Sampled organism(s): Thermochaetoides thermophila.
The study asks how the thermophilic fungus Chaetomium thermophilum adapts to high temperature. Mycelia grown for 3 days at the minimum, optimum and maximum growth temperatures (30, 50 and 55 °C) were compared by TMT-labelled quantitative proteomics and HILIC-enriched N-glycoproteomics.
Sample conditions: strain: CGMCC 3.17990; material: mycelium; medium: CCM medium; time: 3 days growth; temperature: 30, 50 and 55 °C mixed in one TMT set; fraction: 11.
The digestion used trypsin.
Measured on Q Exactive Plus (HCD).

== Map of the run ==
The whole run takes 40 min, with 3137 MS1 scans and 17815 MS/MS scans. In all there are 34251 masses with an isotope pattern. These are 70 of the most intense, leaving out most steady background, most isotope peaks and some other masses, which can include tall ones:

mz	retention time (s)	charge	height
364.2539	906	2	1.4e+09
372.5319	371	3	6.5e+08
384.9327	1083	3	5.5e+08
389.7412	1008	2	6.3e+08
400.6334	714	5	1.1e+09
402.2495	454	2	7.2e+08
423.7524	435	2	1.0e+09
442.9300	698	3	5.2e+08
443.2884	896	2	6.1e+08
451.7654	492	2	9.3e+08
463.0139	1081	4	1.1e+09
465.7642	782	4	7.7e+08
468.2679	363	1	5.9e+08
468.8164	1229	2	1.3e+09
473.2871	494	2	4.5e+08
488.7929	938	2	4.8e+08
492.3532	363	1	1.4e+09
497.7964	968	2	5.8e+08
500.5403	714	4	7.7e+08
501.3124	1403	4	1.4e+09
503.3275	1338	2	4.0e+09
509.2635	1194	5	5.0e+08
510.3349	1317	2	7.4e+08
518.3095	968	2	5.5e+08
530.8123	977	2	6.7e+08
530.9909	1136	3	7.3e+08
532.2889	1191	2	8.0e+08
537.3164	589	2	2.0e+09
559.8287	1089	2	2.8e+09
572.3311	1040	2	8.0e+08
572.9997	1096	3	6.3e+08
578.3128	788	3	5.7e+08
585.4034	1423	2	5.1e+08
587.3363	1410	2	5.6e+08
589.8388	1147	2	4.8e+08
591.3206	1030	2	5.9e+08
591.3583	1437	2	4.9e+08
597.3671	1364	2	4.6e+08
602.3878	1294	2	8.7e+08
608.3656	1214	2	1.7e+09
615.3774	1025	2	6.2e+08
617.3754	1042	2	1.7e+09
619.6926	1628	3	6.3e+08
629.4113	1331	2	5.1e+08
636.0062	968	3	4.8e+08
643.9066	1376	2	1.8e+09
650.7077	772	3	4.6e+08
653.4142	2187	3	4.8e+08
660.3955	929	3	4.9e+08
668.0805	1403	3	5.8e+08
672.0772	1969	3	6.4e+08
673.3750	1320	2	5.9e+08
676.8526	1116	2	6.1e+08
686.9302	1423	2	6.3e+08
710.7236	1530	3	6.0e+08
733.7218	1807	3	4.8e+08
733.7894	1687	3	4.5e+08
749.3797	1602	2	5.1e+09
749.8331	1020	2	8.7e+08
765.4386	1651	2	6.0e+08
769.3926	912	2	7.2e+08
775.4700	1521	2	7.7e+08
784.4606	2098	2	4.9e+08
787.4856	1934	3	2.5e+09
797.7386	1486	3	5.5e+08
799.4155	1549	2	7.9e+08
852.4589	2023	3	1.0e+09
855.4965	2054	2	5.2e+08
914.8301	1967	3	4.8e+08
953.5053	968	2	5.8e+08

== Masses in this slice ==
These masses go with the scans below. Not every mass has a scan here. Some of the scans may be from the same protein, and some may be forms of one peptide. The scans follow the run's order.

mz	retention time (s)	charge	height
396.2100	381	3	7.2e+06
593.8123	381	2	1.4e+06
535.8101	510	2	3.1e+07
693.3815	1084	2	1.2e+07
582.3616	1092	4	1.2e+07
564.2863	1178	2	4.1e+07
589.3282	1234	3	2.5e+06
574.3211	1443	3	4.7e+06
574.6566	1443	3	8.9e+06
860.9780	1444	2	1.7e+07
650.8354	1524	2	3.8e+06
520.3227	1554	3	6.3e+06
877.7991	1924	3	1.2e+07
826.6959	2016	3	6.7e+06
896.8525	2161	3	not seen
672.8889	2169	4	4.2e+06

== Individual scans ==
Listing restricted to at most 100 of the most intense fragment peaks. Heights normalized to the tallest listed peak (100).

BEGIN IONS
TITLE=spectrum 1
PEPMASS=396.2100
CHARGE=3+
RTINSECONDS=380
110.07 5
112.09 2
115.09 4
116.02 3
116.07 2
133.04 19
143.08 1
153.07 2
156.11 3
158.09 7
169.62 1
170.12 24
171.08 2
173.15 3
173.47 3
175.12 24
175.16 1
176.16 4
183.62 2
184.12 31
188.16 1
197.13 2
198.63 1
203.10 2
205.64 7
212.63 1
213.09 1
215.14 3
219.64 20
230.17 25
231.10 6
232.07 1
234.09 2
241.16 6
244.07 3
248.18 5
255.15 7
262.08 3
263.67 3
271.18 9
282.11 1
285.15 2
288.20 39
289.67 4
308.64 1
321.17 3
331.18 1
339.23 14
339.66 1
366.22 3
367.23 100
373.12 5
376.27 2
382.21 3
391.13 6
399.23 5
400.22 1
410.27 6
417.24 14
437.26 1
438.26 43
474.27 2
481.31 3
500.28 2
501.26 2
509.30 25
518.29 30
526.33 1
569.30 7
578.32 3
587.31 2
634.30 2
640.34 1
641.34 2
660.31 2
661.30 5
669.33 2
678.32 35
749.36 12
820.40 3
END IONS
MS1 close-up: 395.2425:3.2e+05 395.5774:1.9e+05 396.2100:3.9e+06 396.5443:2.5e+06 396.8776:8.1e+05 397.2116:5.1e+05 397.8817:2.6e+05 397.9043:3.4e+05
Putative peptide: (+229.16)-HAAC(+57.02)TEIR, 99%
From: Mitochondrial inner membrane protease ATP23 (CTHT_0022430, G0S437, Chaetomium thermophilum)
Interpreted peaks:
y1 175.12
y2 288.20
y3 417.24
y4 518.29
y5 678.32
y5 2+ 339.66
y6 749.36
y7 820.40
b1 367.23
b1 2+ 184.12
b2 438.26
b2 2+ 219.64
b3 509.30
b3 2+ 255.15
b4 669.33
y1-NH3 158.09
y2-NH3 271.18
y3-H2O 399.23
y3-NH3 400.22
y4-H2O 500.28
y4-NH3 501.26
y5-H2O 660.31
y5-NH3 661.30
a1 339.23
a2 410.27
a3 481.31
a4 641.34
int AA-CO 115.09
int AA 143.08
int TE-CO 203.10
int TE-H2O 213.09
int TE 231.10
int AC(+57.02) 232.07
int C(+57.02)T-CO 234.09
int C(+57.02)T-H2O 244.07
int C(+57.02)T 262.08
int C(+57.02)TE-H2O 373.12
int C(+57.02)TE 391.13
imm. H 110.07
imm. R-NH3 112.09
imm. C(cam) 133.04
cleaved tag 230.17

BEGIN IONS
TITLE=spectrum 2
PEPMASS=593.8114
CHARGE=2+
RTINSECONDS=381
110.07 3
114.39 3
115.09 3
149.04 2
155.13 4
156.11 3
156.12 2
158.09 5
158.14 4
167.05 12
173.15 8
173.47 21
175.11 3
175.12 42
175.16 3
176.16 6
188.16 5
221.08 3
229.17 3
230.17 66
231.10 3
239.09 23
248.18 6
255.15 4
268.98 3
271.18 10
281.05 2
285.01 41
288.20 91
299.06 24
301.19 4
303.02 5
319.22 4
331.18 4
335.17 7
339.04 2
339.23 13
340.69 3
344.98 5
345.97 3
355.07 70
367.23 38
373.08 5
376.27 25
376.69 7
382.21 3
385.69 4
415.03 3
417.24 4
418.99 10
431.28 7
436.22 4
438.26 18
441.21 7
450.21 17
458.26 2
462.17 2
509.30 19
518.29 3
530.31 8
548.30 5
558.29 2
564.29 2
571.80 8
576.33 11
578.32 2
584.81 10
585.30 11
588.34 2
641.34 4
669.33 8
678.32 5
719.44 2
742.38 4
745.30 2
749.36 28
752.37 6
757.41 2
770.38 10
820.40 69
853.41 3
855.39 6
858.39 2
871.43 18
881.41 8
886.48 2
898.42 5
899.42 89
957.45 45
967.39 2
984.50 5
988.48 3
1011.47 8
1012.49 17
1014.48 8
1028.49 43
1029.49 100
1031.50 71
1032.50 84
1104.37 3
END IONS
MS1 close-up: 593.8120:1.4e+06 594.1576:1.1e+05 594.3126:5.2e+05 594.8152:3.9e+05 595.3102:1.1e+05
The same neutral mass as scan 1, in a different charge state and at about the same time. Recurring here: scan 1's b4, y1, y2, y3, y4, y5, y6 and y7.
Putative peptide: (+229.16)-HAAC(+57.02)TEIR, 99%
From: Mitochondrial inner membrane protease ATP23 (CTHT_0022430, G0S437, Chaetomium thermophilum)
Interpreted peaks:
y1 175.12
y2 288.20
y3 417.24
y4 518.29
y5 678.32
y6 749.36
y7 820.40
b1 367.23
b2 438.26
b3 509.30
b4 669.33
b4 2+ 335.17
b5 770.38
b5 2+ 385.69
b6 899.42
b6 2+ 450.21
y1-NH3 158.09
y2-NH3 271.18
b5-H2O 752.37
b5-H2O 2+ 376.69
b6-H2O 881.41
b6-H2O 2+ 441.21
a1 339.23
a4 641.34
a5 742.38
a6 871.43
p-H2O 2+ 584.81
p-NH3 2+ 585.30
imm. H 110.07
cleaved tag 230.17

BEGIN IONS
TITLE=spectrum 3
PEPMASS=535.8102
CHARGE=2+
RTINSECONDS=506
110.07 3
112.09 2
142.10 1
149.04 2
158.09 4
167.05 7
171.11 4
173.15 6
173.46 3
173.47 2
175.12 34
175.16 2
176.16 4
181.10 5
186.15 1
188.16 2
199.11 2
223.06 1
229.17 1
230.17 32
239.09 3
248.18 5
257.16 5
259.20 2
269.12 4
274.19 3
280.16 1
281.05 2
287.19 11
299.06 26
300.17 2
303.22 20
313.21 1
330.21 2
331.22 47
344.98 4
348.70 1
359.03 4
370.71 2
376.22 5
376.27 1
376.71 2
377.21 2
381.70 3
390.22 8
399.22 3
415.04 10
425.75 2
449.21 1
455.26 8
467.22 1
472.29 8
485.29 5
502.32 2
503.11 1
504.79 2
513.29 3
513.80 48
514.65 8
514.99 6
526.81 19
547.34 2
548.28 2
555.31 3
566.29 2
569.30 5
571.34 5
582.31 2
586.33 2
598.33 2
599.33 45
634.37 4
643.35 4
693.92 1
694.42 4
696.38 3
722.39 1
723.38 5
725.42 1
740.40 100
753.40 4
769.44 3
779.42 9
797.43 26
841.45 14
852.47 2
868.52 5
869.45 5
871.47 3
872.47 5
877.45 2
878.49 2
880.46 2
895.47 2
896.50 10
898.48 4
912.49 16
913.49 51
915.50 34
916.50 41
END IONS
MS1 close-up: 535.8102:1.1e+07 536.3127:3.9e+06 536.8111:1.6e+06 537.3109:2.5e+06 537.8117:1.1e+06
Putative peptide: (+229.16)-TPGNPTVR, 99%
From: Exo-beta-1,3-glucanase-like protein (CTHT_0043120, G0SAQ5, Chaetomium thermophilum)
Interpreted peaks:
y1 175.12
y2 274.19
y4 472.29
y5 586.33
y6 643.35
y7 740.40
y7 2+ 370.71
b1 331.22
b3 485.29
b4 599.33
b6 797.43
b7 896.50
y1-NH3 158.09
y2-NH3 257.16
y4-NH3 455.26
y5-NH3 569.30
y7-H2O 722.39
y7-NH3 723.38
b4-NH3 582.31
b6-H2O 779.42
b7-H2O 878.49
a1 303.22
a4 571.34
a6 769.44
p-H2O 2+ 526.81
int PT-CO 171.11
int PT-H2O 181.10
int PT 199.11
int PGN 269.12
int PGNPT 467.22
int PGNPTV 566.29
imm. R-NH3 112.09
cleaved tag 230.17

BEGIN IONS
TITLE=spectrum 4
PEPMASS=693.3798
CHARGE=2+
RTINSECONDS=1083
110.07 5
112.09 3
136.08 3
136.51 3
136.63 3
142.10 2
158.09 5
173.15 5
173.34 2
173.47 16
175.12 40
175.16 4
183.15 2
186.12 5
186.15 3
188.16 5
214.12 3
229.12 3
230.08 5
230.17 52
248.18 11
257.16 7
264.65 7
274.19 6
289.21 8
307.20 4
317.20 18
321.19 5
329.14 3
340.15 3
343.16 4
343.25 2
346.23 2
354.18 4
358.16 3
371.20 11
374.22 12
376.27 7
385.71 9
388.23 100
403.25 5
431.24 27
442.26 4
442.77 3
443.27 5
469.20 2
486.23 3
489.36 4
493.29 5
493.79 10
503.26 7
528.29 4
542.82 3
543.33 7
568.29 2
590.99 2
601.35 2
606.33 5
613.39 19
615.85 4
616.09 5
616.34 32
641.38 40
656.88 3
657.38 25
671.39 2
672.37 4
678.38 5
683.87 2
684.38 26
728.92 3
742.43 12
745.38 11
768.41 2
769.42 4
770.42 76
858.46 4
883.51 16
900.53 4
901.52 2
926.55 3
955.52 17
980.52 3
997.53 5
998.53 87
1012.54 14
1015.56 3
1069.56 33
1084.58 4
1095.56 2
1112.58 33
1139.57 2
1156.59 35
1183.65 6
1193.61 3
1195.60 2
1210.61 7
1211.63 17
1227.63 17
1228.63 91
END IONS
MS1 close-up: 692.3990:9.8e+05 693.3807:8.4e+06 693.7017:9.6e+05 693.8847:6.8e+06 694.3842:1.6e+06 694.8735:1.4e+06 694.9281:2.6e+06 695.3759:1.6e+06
Putative peptide: (+229.16)-SGGPIELDNVR, 99%
From: Uncharacterized protein (CTHT_0072760, G0SG01, Chaetomium thermophilum)
Interpreted peaks:
y1 175.12
y2 274.19
y3 388.23
y4 503.26
y5 616.34
y6 745.38
y7 858.46
y8 955.52
y9 1012.54
y10 1069.56
b1 317.20
b2 374.22
b3 431.24
b4 528.29
b5 641.38
b6 770.42
b7 883.51
b8 998.53
b9 1112.58
y1-NH3 158.09
y2-NH3 257.16
y3-NH3 371.20
y4-NH3 486.23
b8-H2O 980.52
b9-NH3 1095.56
a1 289.21
a2 346.23
a3 403.25
a5 613.39
a6 742.43
a9 1084.58
p-H2O 2+ 684.38
int NV-CO 186.12
int NV 214.12
int LD 229.12
int DN 230.08
int DNV 329.14
int ELD-H2O 340.15
int LDN 343.16
int ELD 358.16
int PIELD 568.29
imm. R-NH3 112.09
cleaved tag 230.17

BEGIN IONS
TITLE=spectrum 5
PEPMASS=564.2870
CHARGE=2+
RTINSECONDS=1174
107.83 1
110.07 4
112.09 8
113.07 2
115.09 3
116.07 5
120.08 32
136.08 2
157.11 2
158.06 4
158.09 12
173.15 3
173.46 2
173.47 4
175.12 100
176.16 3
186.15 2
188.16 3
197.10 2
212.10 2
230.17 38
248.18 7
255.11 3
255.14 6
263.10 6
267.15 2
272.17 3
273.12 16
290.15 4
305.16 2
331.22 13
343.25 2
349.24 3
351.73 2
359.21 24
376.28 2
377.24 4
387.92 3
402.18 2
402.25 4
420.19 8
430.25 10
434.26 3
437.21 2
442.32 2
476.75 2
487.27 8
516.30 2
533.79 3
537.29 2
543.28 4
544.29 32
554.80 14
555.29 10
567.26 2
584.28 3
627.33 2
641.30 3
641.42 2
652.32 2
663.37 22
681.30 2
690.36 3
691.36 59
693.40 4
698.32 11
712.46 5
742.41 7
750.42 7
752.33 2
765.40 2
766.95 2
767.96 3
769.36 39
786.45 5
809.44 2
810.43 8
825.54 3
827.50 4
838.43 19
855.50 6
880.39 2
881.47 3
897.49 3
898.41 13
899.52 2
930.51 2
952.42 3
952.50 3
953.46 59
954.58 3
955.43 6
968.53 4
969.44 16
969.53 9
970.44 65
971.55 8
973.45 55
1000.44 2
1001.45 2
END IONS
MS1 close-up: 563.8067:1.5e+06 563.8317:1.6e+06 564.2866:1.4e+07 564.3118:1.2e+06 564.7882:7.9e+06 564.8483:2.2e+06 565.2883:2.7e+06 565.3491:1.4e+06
Putative peptide: (+229.16)-EAGGFFDR, 99%
From: V-type proton ATPase subunit a (CTHT_0006730, G0RYH7, Chaetomium thermophilum)
Interpreted peaks:
y1 175.12
y2 290.15
y3 437.21
y4 584.28
y5 641.30
y6 698.32
y7 769.36
b1 359.21
b2 430.25
b3 487.27
b4 544.29
b5 691.36
b6 838.43
b7 953.46
y1-H2O 157.11
y1-NH3 158.09
y2-NH3 273.12
y3-NH3 420.19
y4-NH3 567.26
y6-NH3 681.30
y7-NH3 752.33
a1 331.22
a2 402.25
a4 516.30
a5 663.37
a6 810.43
int FD 263.10
imm. R-NH3 112.09
imm. F 120.08
cleaved tag 230.17
Another precursor seems to contribute: (+229.16)-IVQAALER, 2+, precursor 564.85. Ions: b2 442.32, b4 641.42, b5 712.46, y7 786.45, b6 825.54, b7 954.58

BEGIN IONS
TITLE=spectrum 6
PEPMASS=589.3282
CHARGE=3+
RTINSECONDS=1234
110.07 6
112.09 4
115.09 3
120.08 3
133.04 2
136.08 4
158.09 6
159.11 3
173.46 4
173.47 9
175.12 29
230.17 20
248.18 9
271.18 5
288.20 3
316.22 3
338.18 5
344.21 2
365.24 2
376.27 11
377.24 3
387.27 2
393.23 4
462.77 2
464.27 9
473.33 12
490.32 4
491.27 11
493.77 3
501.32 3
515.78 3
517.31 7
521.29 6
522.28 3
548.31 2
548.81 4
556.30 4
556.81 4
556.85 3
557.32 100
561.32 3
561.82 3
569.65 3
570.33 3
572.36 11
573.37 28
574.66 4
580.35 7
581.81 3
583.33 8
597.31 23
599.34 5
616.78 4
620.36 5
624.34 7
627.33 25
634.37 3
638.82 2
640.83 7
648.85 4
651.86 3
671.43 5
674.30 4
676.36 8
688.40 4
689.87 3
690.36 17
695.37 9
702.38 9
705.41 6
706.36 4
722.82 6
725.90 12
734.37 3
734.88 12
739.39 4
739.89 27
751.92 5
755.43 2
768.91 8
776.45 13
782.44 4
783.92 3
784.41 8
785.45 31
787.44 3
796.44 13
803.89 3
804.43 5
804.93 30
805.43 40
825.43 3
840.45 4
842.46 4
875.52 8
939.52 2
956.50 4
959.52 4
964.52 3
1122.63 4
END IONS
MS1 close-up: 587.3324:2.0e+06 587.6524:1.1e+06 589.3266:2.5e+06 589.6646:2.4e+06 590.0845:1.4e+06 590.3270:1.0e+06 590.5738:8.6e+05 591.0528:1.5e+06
Putative peptide: (+229.16)-FSYPTRPDSVVLR, 99%
From: Uncharacterized protein (CTHT_0072760, G0SG01, Chaetomium thermophilum)
Interpreted peaks:
y1 175.12
y2 288.20
y3 387.27
y5 573.37
y6 688.40
y7 785.45
y7 2+ 393.23
y10 2+ 570.33
y11 2+ 651.86
y12 2+ 695.37
b1 377.24
b2 464.27
b3 627.33
b5 825.43
b6 2+ 491.27
b8 2+ 597.31
b9 2+ 640.83
b10 2+ 690.36
b11 2+ 739.89
b12 2+ 796.44
y1-NH3 158.09
y2-NH3 271.18
y8-NH3 2+ 462.77
y10-NH3 1122.63
y10-NH3 2+ 561.82
a3 599.34
p-H2O 3+ 583.33
imm. R-NH3 112.09
imm. F 120.08
imm. Y 136.08
cleaved tag 230.17

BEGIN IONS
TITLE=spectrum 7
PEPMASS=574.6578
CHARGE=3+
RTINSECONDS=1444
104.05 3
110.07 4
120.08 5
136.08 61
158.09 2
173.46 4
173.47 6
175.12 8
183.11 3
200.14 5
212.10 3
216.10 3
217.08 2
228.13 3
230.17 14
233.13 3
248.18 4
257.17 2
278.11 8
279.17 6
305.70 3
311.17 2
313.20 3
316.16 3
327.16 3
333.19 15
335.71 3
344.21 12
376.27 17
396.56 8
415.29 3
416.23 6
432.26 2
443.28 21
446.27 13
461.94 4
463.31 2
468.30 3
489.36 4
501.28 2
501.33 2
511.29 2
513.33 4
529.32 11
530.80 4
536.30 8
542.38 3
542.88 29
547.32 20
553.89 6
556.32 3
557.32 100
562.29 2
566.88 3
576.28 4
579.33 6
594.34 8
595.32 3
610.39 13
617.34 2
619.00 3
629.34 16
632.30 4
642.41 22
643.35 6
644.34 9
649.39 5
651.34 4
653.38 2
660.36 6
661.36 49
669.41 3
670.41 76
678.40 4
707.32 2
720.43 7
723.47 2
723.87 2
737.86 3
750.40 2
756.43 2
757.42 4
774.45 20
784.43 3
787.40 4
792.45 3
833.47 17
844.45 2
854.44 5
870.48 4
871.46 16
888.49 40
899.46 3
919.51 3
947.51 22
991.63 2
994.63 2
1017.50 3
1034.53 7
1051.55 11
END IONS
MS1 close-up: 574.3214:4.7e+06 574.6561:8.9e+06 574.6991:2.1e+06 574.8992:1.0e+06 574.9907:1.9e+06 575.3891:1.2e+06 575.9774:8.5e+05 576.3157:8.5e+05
Putative peptide: (+229.16)-NVNIYNLNTIGTR via the M+1 peak, 99%
From: Exo-beta-1,3-glucanase-like protein (CTHT_0043120, G0SAQ5, Chaetomium thermophilum)
Interpreted peaks:
y1 175.12
y3 333.19
y4 446.27
y5 547.32
y6 661.36
y7 774.45
y8 888.49
y9 1051.55
b1 344.21
b2 443.28
b3 557.32
b4 670.41
b5 833.47
b6 947.51
y1-NH3 158.09
y3-NH3 316.16
y6-H2O 643.35
y6-NH3 644.34
y7-H2O 756.43
y7-NH3 757.42
y8-H2O 870.48
y8-NH3 871.46
y9-NH3 1034.53
b4-NH3 653.38
a2 415.29
a4 642.41
int NI-CO 200.14
int NT 216.10
int NI 228.13
int YN 278.11
imm. Y 136.08
cleaved tag 230.17

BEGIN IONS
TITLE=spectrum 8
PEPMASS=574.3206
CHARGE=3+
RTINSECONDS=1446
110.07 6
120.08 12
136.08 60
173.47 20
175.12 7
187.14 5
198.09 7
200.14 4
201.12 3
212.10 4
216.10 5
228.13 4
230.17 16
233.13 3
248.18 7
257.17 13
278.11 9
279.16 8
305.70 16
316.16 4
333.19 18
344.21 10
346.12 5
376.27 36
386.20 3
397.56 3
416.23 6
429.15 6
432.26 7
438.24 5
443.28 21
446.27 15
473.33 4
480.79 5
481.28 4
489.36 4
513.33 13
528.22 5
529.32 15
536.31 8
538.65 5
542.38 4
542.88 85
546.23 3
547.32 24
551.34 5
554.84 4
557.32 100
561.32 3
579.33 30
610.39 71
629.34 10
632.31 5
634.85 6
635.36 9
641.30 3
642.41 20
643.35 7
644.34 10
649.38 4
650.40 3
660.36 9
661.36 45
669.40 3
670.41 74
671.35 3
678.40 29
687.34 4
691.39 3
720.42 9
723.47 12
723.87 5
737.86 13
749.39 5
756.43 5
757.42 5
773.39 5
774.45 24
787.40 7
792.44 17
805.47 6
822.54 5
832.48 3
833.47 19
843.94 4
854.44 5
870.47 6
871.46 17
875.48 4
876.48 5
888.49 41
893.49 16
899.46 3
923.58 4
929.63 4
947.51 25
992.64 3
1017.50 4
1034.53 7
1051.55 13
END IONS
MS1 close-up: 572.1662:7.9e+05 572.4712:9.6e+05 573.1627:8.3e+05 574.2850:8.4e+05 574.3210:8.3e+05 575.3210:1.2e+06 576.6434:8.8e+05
Putative peptide: (+229.16)-NVNIYNLNTIGTR, 99%
From: Exo-beta-1,3-glucanase-like protein (CTHT_0043120, G0SAQ5, Chaetomium thermophilum)
Interpreted peaks:
y1 175.12
y3 333.19
y4 446.27
y5 547.32
y6 661.36
y7 774.45
y8 888.49
y9 1051.55
b1 344.21
b2 443.28
b3 557.32
b4 670.41
b5 833.47
b6 947.51
y3-NH3 316.16
y6-H2O 643.35
y6-NH3 644.34
y7-H2O 756.43
y7-NH3 757.42
y8-H2O 870.47
y8-NH3 871.46
y9-NH3 1034.53
a4 642.41
a5 805.47
int NT-H2O 198.09
int NI-CO 200.14
int NT 216.10
int NI 228.13
int YN 278.11
int NTIG 386.20
imm. Y 136.08
cleaved tag 230.17

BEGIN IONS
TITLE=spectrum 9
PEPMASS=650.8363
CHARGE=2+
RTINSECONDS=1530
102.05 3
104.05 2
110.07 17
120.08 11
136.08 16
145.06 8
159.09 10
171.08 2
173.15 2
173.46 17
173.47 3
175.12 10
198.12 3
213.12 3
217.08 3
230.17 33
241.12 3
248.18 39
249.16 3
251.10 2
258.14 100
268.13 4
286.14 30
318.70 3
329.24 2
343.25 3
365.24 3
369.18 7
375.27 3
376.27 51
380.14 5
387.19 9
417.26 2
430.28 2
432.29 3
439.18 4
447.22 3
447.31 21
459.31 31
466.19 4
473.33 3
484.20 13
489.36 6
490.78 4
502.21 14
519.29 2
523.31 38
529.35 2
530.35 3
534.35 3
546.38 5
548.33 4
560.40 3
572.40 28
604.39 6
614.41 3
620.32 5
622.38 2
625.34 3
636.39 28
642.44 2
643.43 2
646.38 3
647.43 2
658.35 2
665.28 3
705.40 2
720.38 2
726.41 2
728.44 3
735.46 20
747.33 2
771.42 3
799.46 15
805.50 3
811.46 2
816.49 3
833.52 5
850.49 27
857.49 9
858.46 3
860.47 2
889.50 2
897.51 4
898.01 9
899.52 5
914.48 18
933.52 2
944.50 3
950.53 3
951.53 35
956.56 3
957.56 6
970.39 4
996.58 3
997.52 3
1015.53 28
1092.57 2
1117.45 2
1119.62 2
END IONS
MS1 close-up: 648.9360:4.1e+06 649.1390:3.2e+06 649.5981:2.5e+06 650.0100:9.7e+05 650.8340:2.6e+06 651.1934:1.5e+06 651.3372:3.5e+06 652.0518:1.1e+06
Putative peptide: no confident match
Part of the spectrum fits: (+229.16)-TGLLNEVYPGFK(+229.16)R, 3+, precursor 651.38. Ions: y1 175.12, b4 614.41, y5 833.52, b6 857.49, b7 956.56, y6 996.58

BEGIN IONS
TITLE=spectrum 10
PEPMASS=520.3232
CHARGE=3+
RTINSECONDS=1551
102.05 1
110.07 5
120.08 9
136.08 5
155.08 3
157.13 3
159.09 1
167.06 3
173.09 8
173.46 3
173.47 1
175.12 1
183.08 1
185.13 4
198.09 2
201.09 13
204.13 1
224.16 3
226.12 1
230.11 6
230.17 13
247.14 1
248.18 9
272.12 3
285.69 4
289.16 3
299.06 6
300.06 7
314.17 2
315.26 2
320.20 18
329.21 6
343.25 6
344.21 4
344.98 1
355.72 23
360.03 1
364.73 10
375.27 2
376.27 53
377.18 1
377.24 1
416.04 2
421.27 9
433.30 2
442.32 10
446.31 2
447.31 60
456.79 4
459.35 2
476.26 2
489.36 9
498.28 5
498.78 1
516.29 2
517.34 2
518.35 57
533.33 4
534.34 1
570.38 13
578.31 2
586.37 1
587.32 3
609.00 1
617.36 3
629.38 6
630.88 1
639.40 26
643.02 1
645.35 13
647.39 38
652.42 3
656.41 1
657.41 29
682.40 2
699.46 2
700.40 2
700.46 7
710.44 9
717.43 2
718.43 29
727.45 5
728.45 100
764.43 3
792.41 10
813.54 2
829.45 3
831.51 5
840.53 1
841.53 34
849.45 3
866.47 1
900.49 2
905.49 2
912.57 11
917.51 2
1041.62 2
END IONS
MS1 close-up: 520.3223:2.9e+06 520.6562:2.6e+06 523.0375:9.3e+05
Putative peptide: (+229.16)-IVQSALAEAAK(+229.16), 99%
From: Uncharacterized protein (CTHT_0072760, G0SG01, Chaetomium thermophilum)
Interpreted peaks:
y1 376.27
y2 447.31
y2 2+ 224.16
y3 518.35
y4 647.39
y5 718.43
y6 831.51
b1 343.25
b2 442.32
b3 570.38
b4 657.41
b5 728.45
b6 841.53
b7 912.57
b8 1041.62
y4-H2O 629.38
b4-H2O 639.40
b5-H2O 710.44
a1 315.26
a6 813.54
int AL-CO 157.13
int AE-CO 173.09
int AE-H2O 183.08
int AL 185.13
int AE 201.09
int AEA 272.12
int LAE 314.17
imm. E 102.05
cleaved tag 230.17

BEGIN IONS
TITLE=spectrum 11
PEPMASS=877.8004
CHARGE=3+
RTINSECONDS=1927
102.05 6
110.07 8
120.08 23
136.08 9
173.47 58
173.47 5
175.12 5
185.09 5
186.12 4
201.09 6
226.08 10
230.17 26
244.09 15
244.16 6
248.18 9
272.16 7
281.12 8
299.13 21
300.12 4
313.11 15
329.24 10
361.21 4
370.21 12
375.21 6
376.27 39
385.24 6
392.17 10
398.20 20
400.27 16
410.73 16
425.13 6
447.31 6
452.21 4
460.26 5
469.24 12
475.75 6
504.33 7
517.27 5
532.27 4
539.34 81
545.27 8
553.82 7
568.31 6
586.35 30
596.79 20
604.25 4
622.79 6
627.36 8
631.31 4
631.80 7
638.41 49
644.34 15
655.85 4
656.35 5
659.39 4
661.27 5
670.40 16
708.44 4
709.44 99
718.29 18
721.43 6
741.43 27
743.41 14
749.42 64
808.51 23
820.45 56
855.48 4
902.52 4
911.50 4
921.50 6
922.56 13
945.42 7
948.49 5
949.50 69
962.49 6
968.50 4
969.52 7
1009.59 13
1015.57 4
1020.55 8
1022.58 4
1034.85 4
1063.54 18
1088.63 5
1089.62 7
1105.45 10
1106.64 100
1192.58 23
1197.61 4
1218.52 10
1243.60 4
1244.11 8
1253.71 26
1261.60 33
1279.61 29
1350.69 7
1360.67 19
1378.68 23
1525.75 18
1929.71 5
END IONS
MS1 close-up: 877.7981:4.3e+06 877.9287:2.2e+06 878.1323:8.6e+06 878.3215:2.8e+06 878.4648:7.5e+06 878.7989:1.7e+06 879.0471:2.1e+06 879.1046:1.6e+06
Putative peptide: (+229.16)-VAWYAENESVFPSNVAVYK(+229.16), 99%
From: Exo-beta-1,3-glucanase-like protein (CTHT_0043120, G0SAQ5, Chaetomium thermophilum)
Interpreted peaks:
y1 376.27
y2 539.34
y3 638.41
y4 709.44
y5 808.51
y6 922.56
y7 1009.59
y8 1106.64
y8 2+ 553.82
y9 1253.71
y9 2+ 627.36
b1 329.24
b2 400.27
b3 586.35
b4 749.42
b5 820.45
b6 949.50
b7 1063.54
b8 1192.58
b9 1279.61
b10 1378.68
b11 1525.75
y8-H2O 1088.63
y8-NH3 1089.62
b9-H2O 1261.60
b10-H2O 1360.67
a4 721.43
a6 921.50
a10 1350.69
int PS 185.09
int AE 201.09
int EN-H2O 226.08
int EN 244.09
int PSN-H2O 281.12
int PSN 299.13
int PSNV 398.20
int PSNVA 469.24
int PSNVAV 568.31
imm. E 102.05
imm. F 120.08
imm. Y 136.08
cleaved tag 230.17

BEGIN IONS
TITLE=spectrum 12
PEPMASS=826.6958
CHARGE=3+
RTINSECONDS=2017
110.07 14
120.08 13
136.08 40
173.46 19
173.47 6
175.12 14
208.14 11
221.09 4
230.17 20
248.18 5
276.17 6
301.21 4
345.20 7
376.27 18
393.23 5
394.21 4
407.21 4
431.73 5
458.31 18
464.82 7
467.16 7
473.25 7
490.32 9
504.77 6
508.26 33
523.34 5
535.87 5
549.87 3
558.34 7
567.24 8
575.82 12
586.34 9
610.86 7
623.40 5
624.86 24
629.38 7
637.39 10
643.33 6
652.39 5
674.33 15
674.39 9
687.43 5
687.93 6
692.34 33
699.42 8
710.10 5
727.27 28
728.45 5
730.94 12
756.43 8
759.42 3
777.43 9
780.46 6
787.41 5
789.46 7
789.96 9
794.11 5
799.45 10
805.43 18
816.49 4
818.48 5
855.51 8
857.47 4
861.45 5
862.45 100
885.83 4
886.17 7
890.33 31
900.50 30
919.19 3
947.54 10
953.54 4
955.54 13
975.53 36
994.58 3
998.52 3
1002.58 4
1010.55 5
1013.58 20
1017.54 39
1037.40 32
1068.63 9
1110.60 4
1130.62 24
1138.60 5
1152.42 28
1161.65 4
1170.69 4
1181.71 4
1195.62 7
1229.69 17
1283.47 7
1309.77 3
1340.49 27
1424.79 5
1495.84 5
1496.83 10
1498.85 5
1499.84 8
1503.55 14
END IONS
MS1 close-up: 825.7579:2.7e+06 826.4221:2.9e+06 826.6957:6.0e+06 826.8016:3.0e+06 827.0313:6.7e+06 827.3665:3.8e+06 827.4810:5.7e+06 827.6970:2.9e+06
Putative peptide: (+229.16)-YDPSIGIYGMDFYC(+57.02)C(+57.02)MTR, 99%
From: Large ribosomal subunit protein uL5 (HT_0072970, G0SHQ2, Chaetomium thermophilum)
Interpreted peaks:
y1 175.12
y2 276.17
y3 407.21
y4 567.24
y5 727.27
y6 890.33
y7 1037.40
y8 1152.42
y9 1283.47
y10 1340.49
y11 1503.55
b1 393.23
b2 508.26
b4 692.34
b5 805.43
b6 862.45
b7 975.53
b8 1138.60
b9 1195.62
b4-H2O 674.33
b5-H2O 787.41
a5 777.43
a7 947.54
a8 1110.60
int YG 221.09
int YGMD 467.16
imm. F 120.08
imm. Y 136.08
cleaved tag 230.17

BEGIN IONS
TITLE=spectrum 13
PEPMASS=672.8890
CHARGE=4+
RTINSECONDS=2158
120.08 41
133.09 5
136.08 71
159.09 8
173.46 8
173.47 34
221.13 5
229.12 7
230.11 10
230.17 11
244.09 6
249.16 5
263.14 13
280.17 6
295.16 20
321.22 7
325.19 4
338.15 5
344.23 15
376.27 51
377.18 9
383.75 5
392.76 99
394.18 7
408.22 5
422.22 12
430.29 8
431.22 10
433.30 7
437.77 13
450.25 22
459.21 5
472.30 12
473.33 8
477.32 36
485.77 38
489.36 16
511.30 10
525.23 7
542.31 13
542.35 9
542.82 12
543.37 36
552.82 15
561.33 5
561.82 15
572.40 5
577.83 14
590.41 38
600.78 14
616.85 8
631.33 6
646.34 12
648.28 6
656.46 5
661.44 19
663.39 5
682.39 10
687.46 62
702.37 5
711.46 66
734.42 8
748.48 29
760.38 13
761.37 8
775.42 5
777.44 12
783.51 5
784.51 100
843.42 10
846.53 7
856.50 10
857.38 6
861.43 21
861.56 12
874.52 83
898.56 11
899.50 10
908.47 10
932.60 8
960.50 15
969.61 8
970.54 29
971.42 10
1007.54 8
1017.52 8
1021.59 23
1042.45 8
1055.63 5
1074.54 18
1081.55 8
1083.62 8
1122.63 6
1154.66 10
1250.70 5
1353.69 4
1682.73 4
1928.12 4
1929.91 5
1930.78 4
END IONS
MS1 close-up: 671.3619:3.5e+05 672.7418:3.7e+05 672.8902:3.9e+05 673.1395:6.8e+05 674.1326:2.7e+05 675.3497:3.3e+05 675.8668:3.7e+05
Putative peptide: (+229.16)-SILPAYFTQLIGDAANPPTLK(+229.16), 99%
From: Exo-beta-1,3-glucanase-like protein (CTHT_0043120, G0SAQ5, Chaetomium thermophilum)
Interpreted peaks:
y1 376.27
y2 489.36
y3 590.41
y4 687.46
y4 2+ 344.23
y5 784.51
y5 2+ 392.76
y6 898.56
y11 2+ 663.39
b2 430.29
b3 543.37
b5 711.46
b6 874.52
b7 1021.59
b8 1122.63
b9 1250.70
y3-H2O 572.40
y5-H2O 2+ 383.75
y15-NH3 2+ 899.50
a6 846.53
int TQ 230.11
int GDA 244.09
int FTQ 377.18
imm. F 120.08
imm. Y 136.08
cleaved tag 230.17
Another precursor seems to contribute: (+229.16)-AAAVELDALAISALTK(+229.16), 3+, precursor 672.41. Ions: y2 477.32, b4 542.35, y4 661.44, y5 748.48, y6 861.56, y7 932.60, b8 970.54, b9 1083.62, b10 1154.66

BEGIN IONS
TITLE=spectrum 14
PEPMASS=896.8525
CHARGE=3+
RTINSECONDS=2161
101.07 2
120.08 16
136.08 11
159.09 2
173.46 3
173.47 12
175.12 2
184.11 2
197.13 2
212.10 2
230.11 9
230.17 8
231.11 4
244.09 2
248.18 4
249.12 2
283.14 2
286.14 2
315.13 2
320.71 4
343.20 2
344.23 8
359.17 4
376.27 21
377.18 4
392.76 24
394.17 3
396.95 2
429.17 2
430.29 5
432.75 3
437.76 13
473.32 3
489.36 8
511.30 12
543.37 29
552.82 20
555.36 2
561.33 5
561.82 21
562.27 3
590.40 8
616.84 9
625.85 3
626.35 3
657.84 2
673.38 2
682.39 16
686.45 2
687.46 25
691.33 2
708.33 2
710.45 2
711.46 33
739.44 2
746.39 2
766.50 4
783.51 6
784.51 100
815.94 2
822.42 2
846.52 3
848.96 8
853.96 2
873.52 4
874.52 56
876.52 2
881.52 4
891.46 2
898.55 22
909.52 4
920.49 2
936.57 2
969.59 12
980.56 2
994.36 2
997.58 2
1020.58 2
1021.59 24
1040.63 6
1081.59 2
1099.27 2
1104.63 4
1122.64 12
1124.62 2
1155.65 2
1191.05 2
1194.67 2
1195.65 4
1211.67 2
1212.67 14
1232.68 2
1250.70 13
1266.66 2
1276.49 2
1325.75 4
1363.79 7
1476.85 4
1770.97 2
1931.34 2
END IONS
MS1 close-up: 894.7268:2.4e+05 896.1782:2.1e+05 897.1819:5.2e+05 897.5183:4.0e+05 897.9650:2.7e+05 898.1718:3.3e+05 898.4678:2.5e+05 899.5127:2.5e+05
The same neutral mass as scan 13, at another charge and at about the same time. Recurring here: scan 13's y1, y2, y3, y4, y4 2+, y5, y5 2+ and y6.
Putative peptide: (+229.16)-SILPAYFTQLIGDAANPPTLK(+229.16), 99%
From: Exo-beta-1,3-glucanase-like protein (CTHT_0043120, G0SAQ5, Chaetomium thermophilum)
Interpreted peaks:
y1 376.27
y2 489.36
y3 590.40
y4 687.46
y4 2+ 344.23
y5 784.51
y5 2+ 392.76
y6 898.55
y7 969.59
y8 1040.63
y9 1155.65
y10 1212.67
y11 1325.75
b2 430.29
b3 543.37
b5 711.46
b6 874.52
b7 1021.59
b8 1122.64
b9 1250.70
b10 1363.79
b11 1476.85
y5-H2O 766.50
y6-NH3 881.52
y10-H2O 1194.67
y10-NH3 1195.65
b8-H2O 1104.63
b9-H2O 1232.68
a6 846.52
int NP-CO 184.11
int NP 212.10
int TQ 230.11
int FT-H2O 231.11
int GDA 244.09
int FT 249.12
int ANP 283.14
int IGD 286.14
int GDAA 315.13
int TQL 343.20
int FTQ-H2O 359.17
int FTQ 377.18
int PAYFTQ 708.33
imm. Q 101.07
imm. F 120.08
imm. Y 136.08
cleaved tag 230.17

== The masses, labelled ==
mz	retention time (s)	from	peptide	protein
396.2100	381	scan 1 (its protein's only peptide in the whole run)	(+229.16)-HAAC(+57.02)TEIR	Mitochondrial inner membrane protease ATP23 (G0S437) (rests on one peptide)
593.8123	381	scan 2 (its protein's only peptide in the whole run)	(+229.16)-HAAC(+57.02)TEIR	Mitochondrial inner membrane protease ATP23 (G0S437) (rests on one peptide)
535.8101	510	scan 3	(+229.16)-TPGNPTVR	Exo-beta-1,3-glucanase-like protein (G0SAQ5)
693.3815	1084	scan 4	(+229.16)-SGGPIELDNVR	Uncharacterized protein (G0SG01)
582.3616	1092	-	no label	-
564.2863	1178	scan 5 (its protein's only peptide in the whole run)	(+229.16)-EAGGFFDR	V-type proton ATPase subunit a (G0RYH7) (rests on one peptide)
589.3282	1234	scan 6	(+229.16)-FSYPTRPDSVVLR	Uncharacterized protein (G0SG01)
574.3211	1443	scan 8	(+229.16)-NVNIYNLNTIGTR	Exo-beta-1,3-glucanase-like protein (G0SAQ5)
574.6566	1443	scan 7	(+229.16)-NVNIYNLNTIGTR via the M+1 peak	Exo-beta-1,3-glucanase-like protein (G0SAQ5)
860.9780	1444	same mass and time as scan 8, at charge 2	(+229.16)-NVNIYNLNTIGTR	Exo-beta-1,3-glucanase-like protein (G0SAQ5)
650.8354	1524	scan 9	no label	-
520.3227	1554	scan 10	(+229.16)-IVQSALAEAAK(+229.16)	Uncharacterized protein (G0SG01)
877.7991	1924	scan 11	(+229.16)-VAWYAENESVFPSNVAVYK(+229.16)	Exo-beta-1,3-glucanase-like protein (G0SAQ5)
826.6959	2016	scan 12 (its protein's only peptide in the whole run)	(+229.16)-YDPSIGIYGMDFYC(+57.02)C(+57.02)MTR	HT_0072970 (rests on one peptide)
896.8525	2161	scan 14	(+229.16)-SILPAYFTQLIGDAANPPTLK(+229.16)	Exo-beta-1,3-glucanase-like protein (G0SAQ5)
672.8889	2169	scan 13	(+229.16)-SILPAYFTQLIGDAANPPTLK(+229.16)	Exo-beta-1,3-glucanase-like protein (G0SAQ5)

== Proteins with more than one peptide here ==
- Scans 3, 7, 8, 11, 13 and 14: 4 peptides of Exo-beta-1,3-glucanase-like protein (CTHT_0043120, G0SAQ5, Chaetomium thermophilum). These scans cover residues 32-52, 472-479, 658-670 and 680-698 of its 700 residues.
- Scans 4, 6 and 10: 3 peptides of Uncharacterized protein (CTHT_0072760, G0SG01, Chaetomium thermophilum). These scans cover residues 1020-1043 and 1203-1213 of its 1269 residues.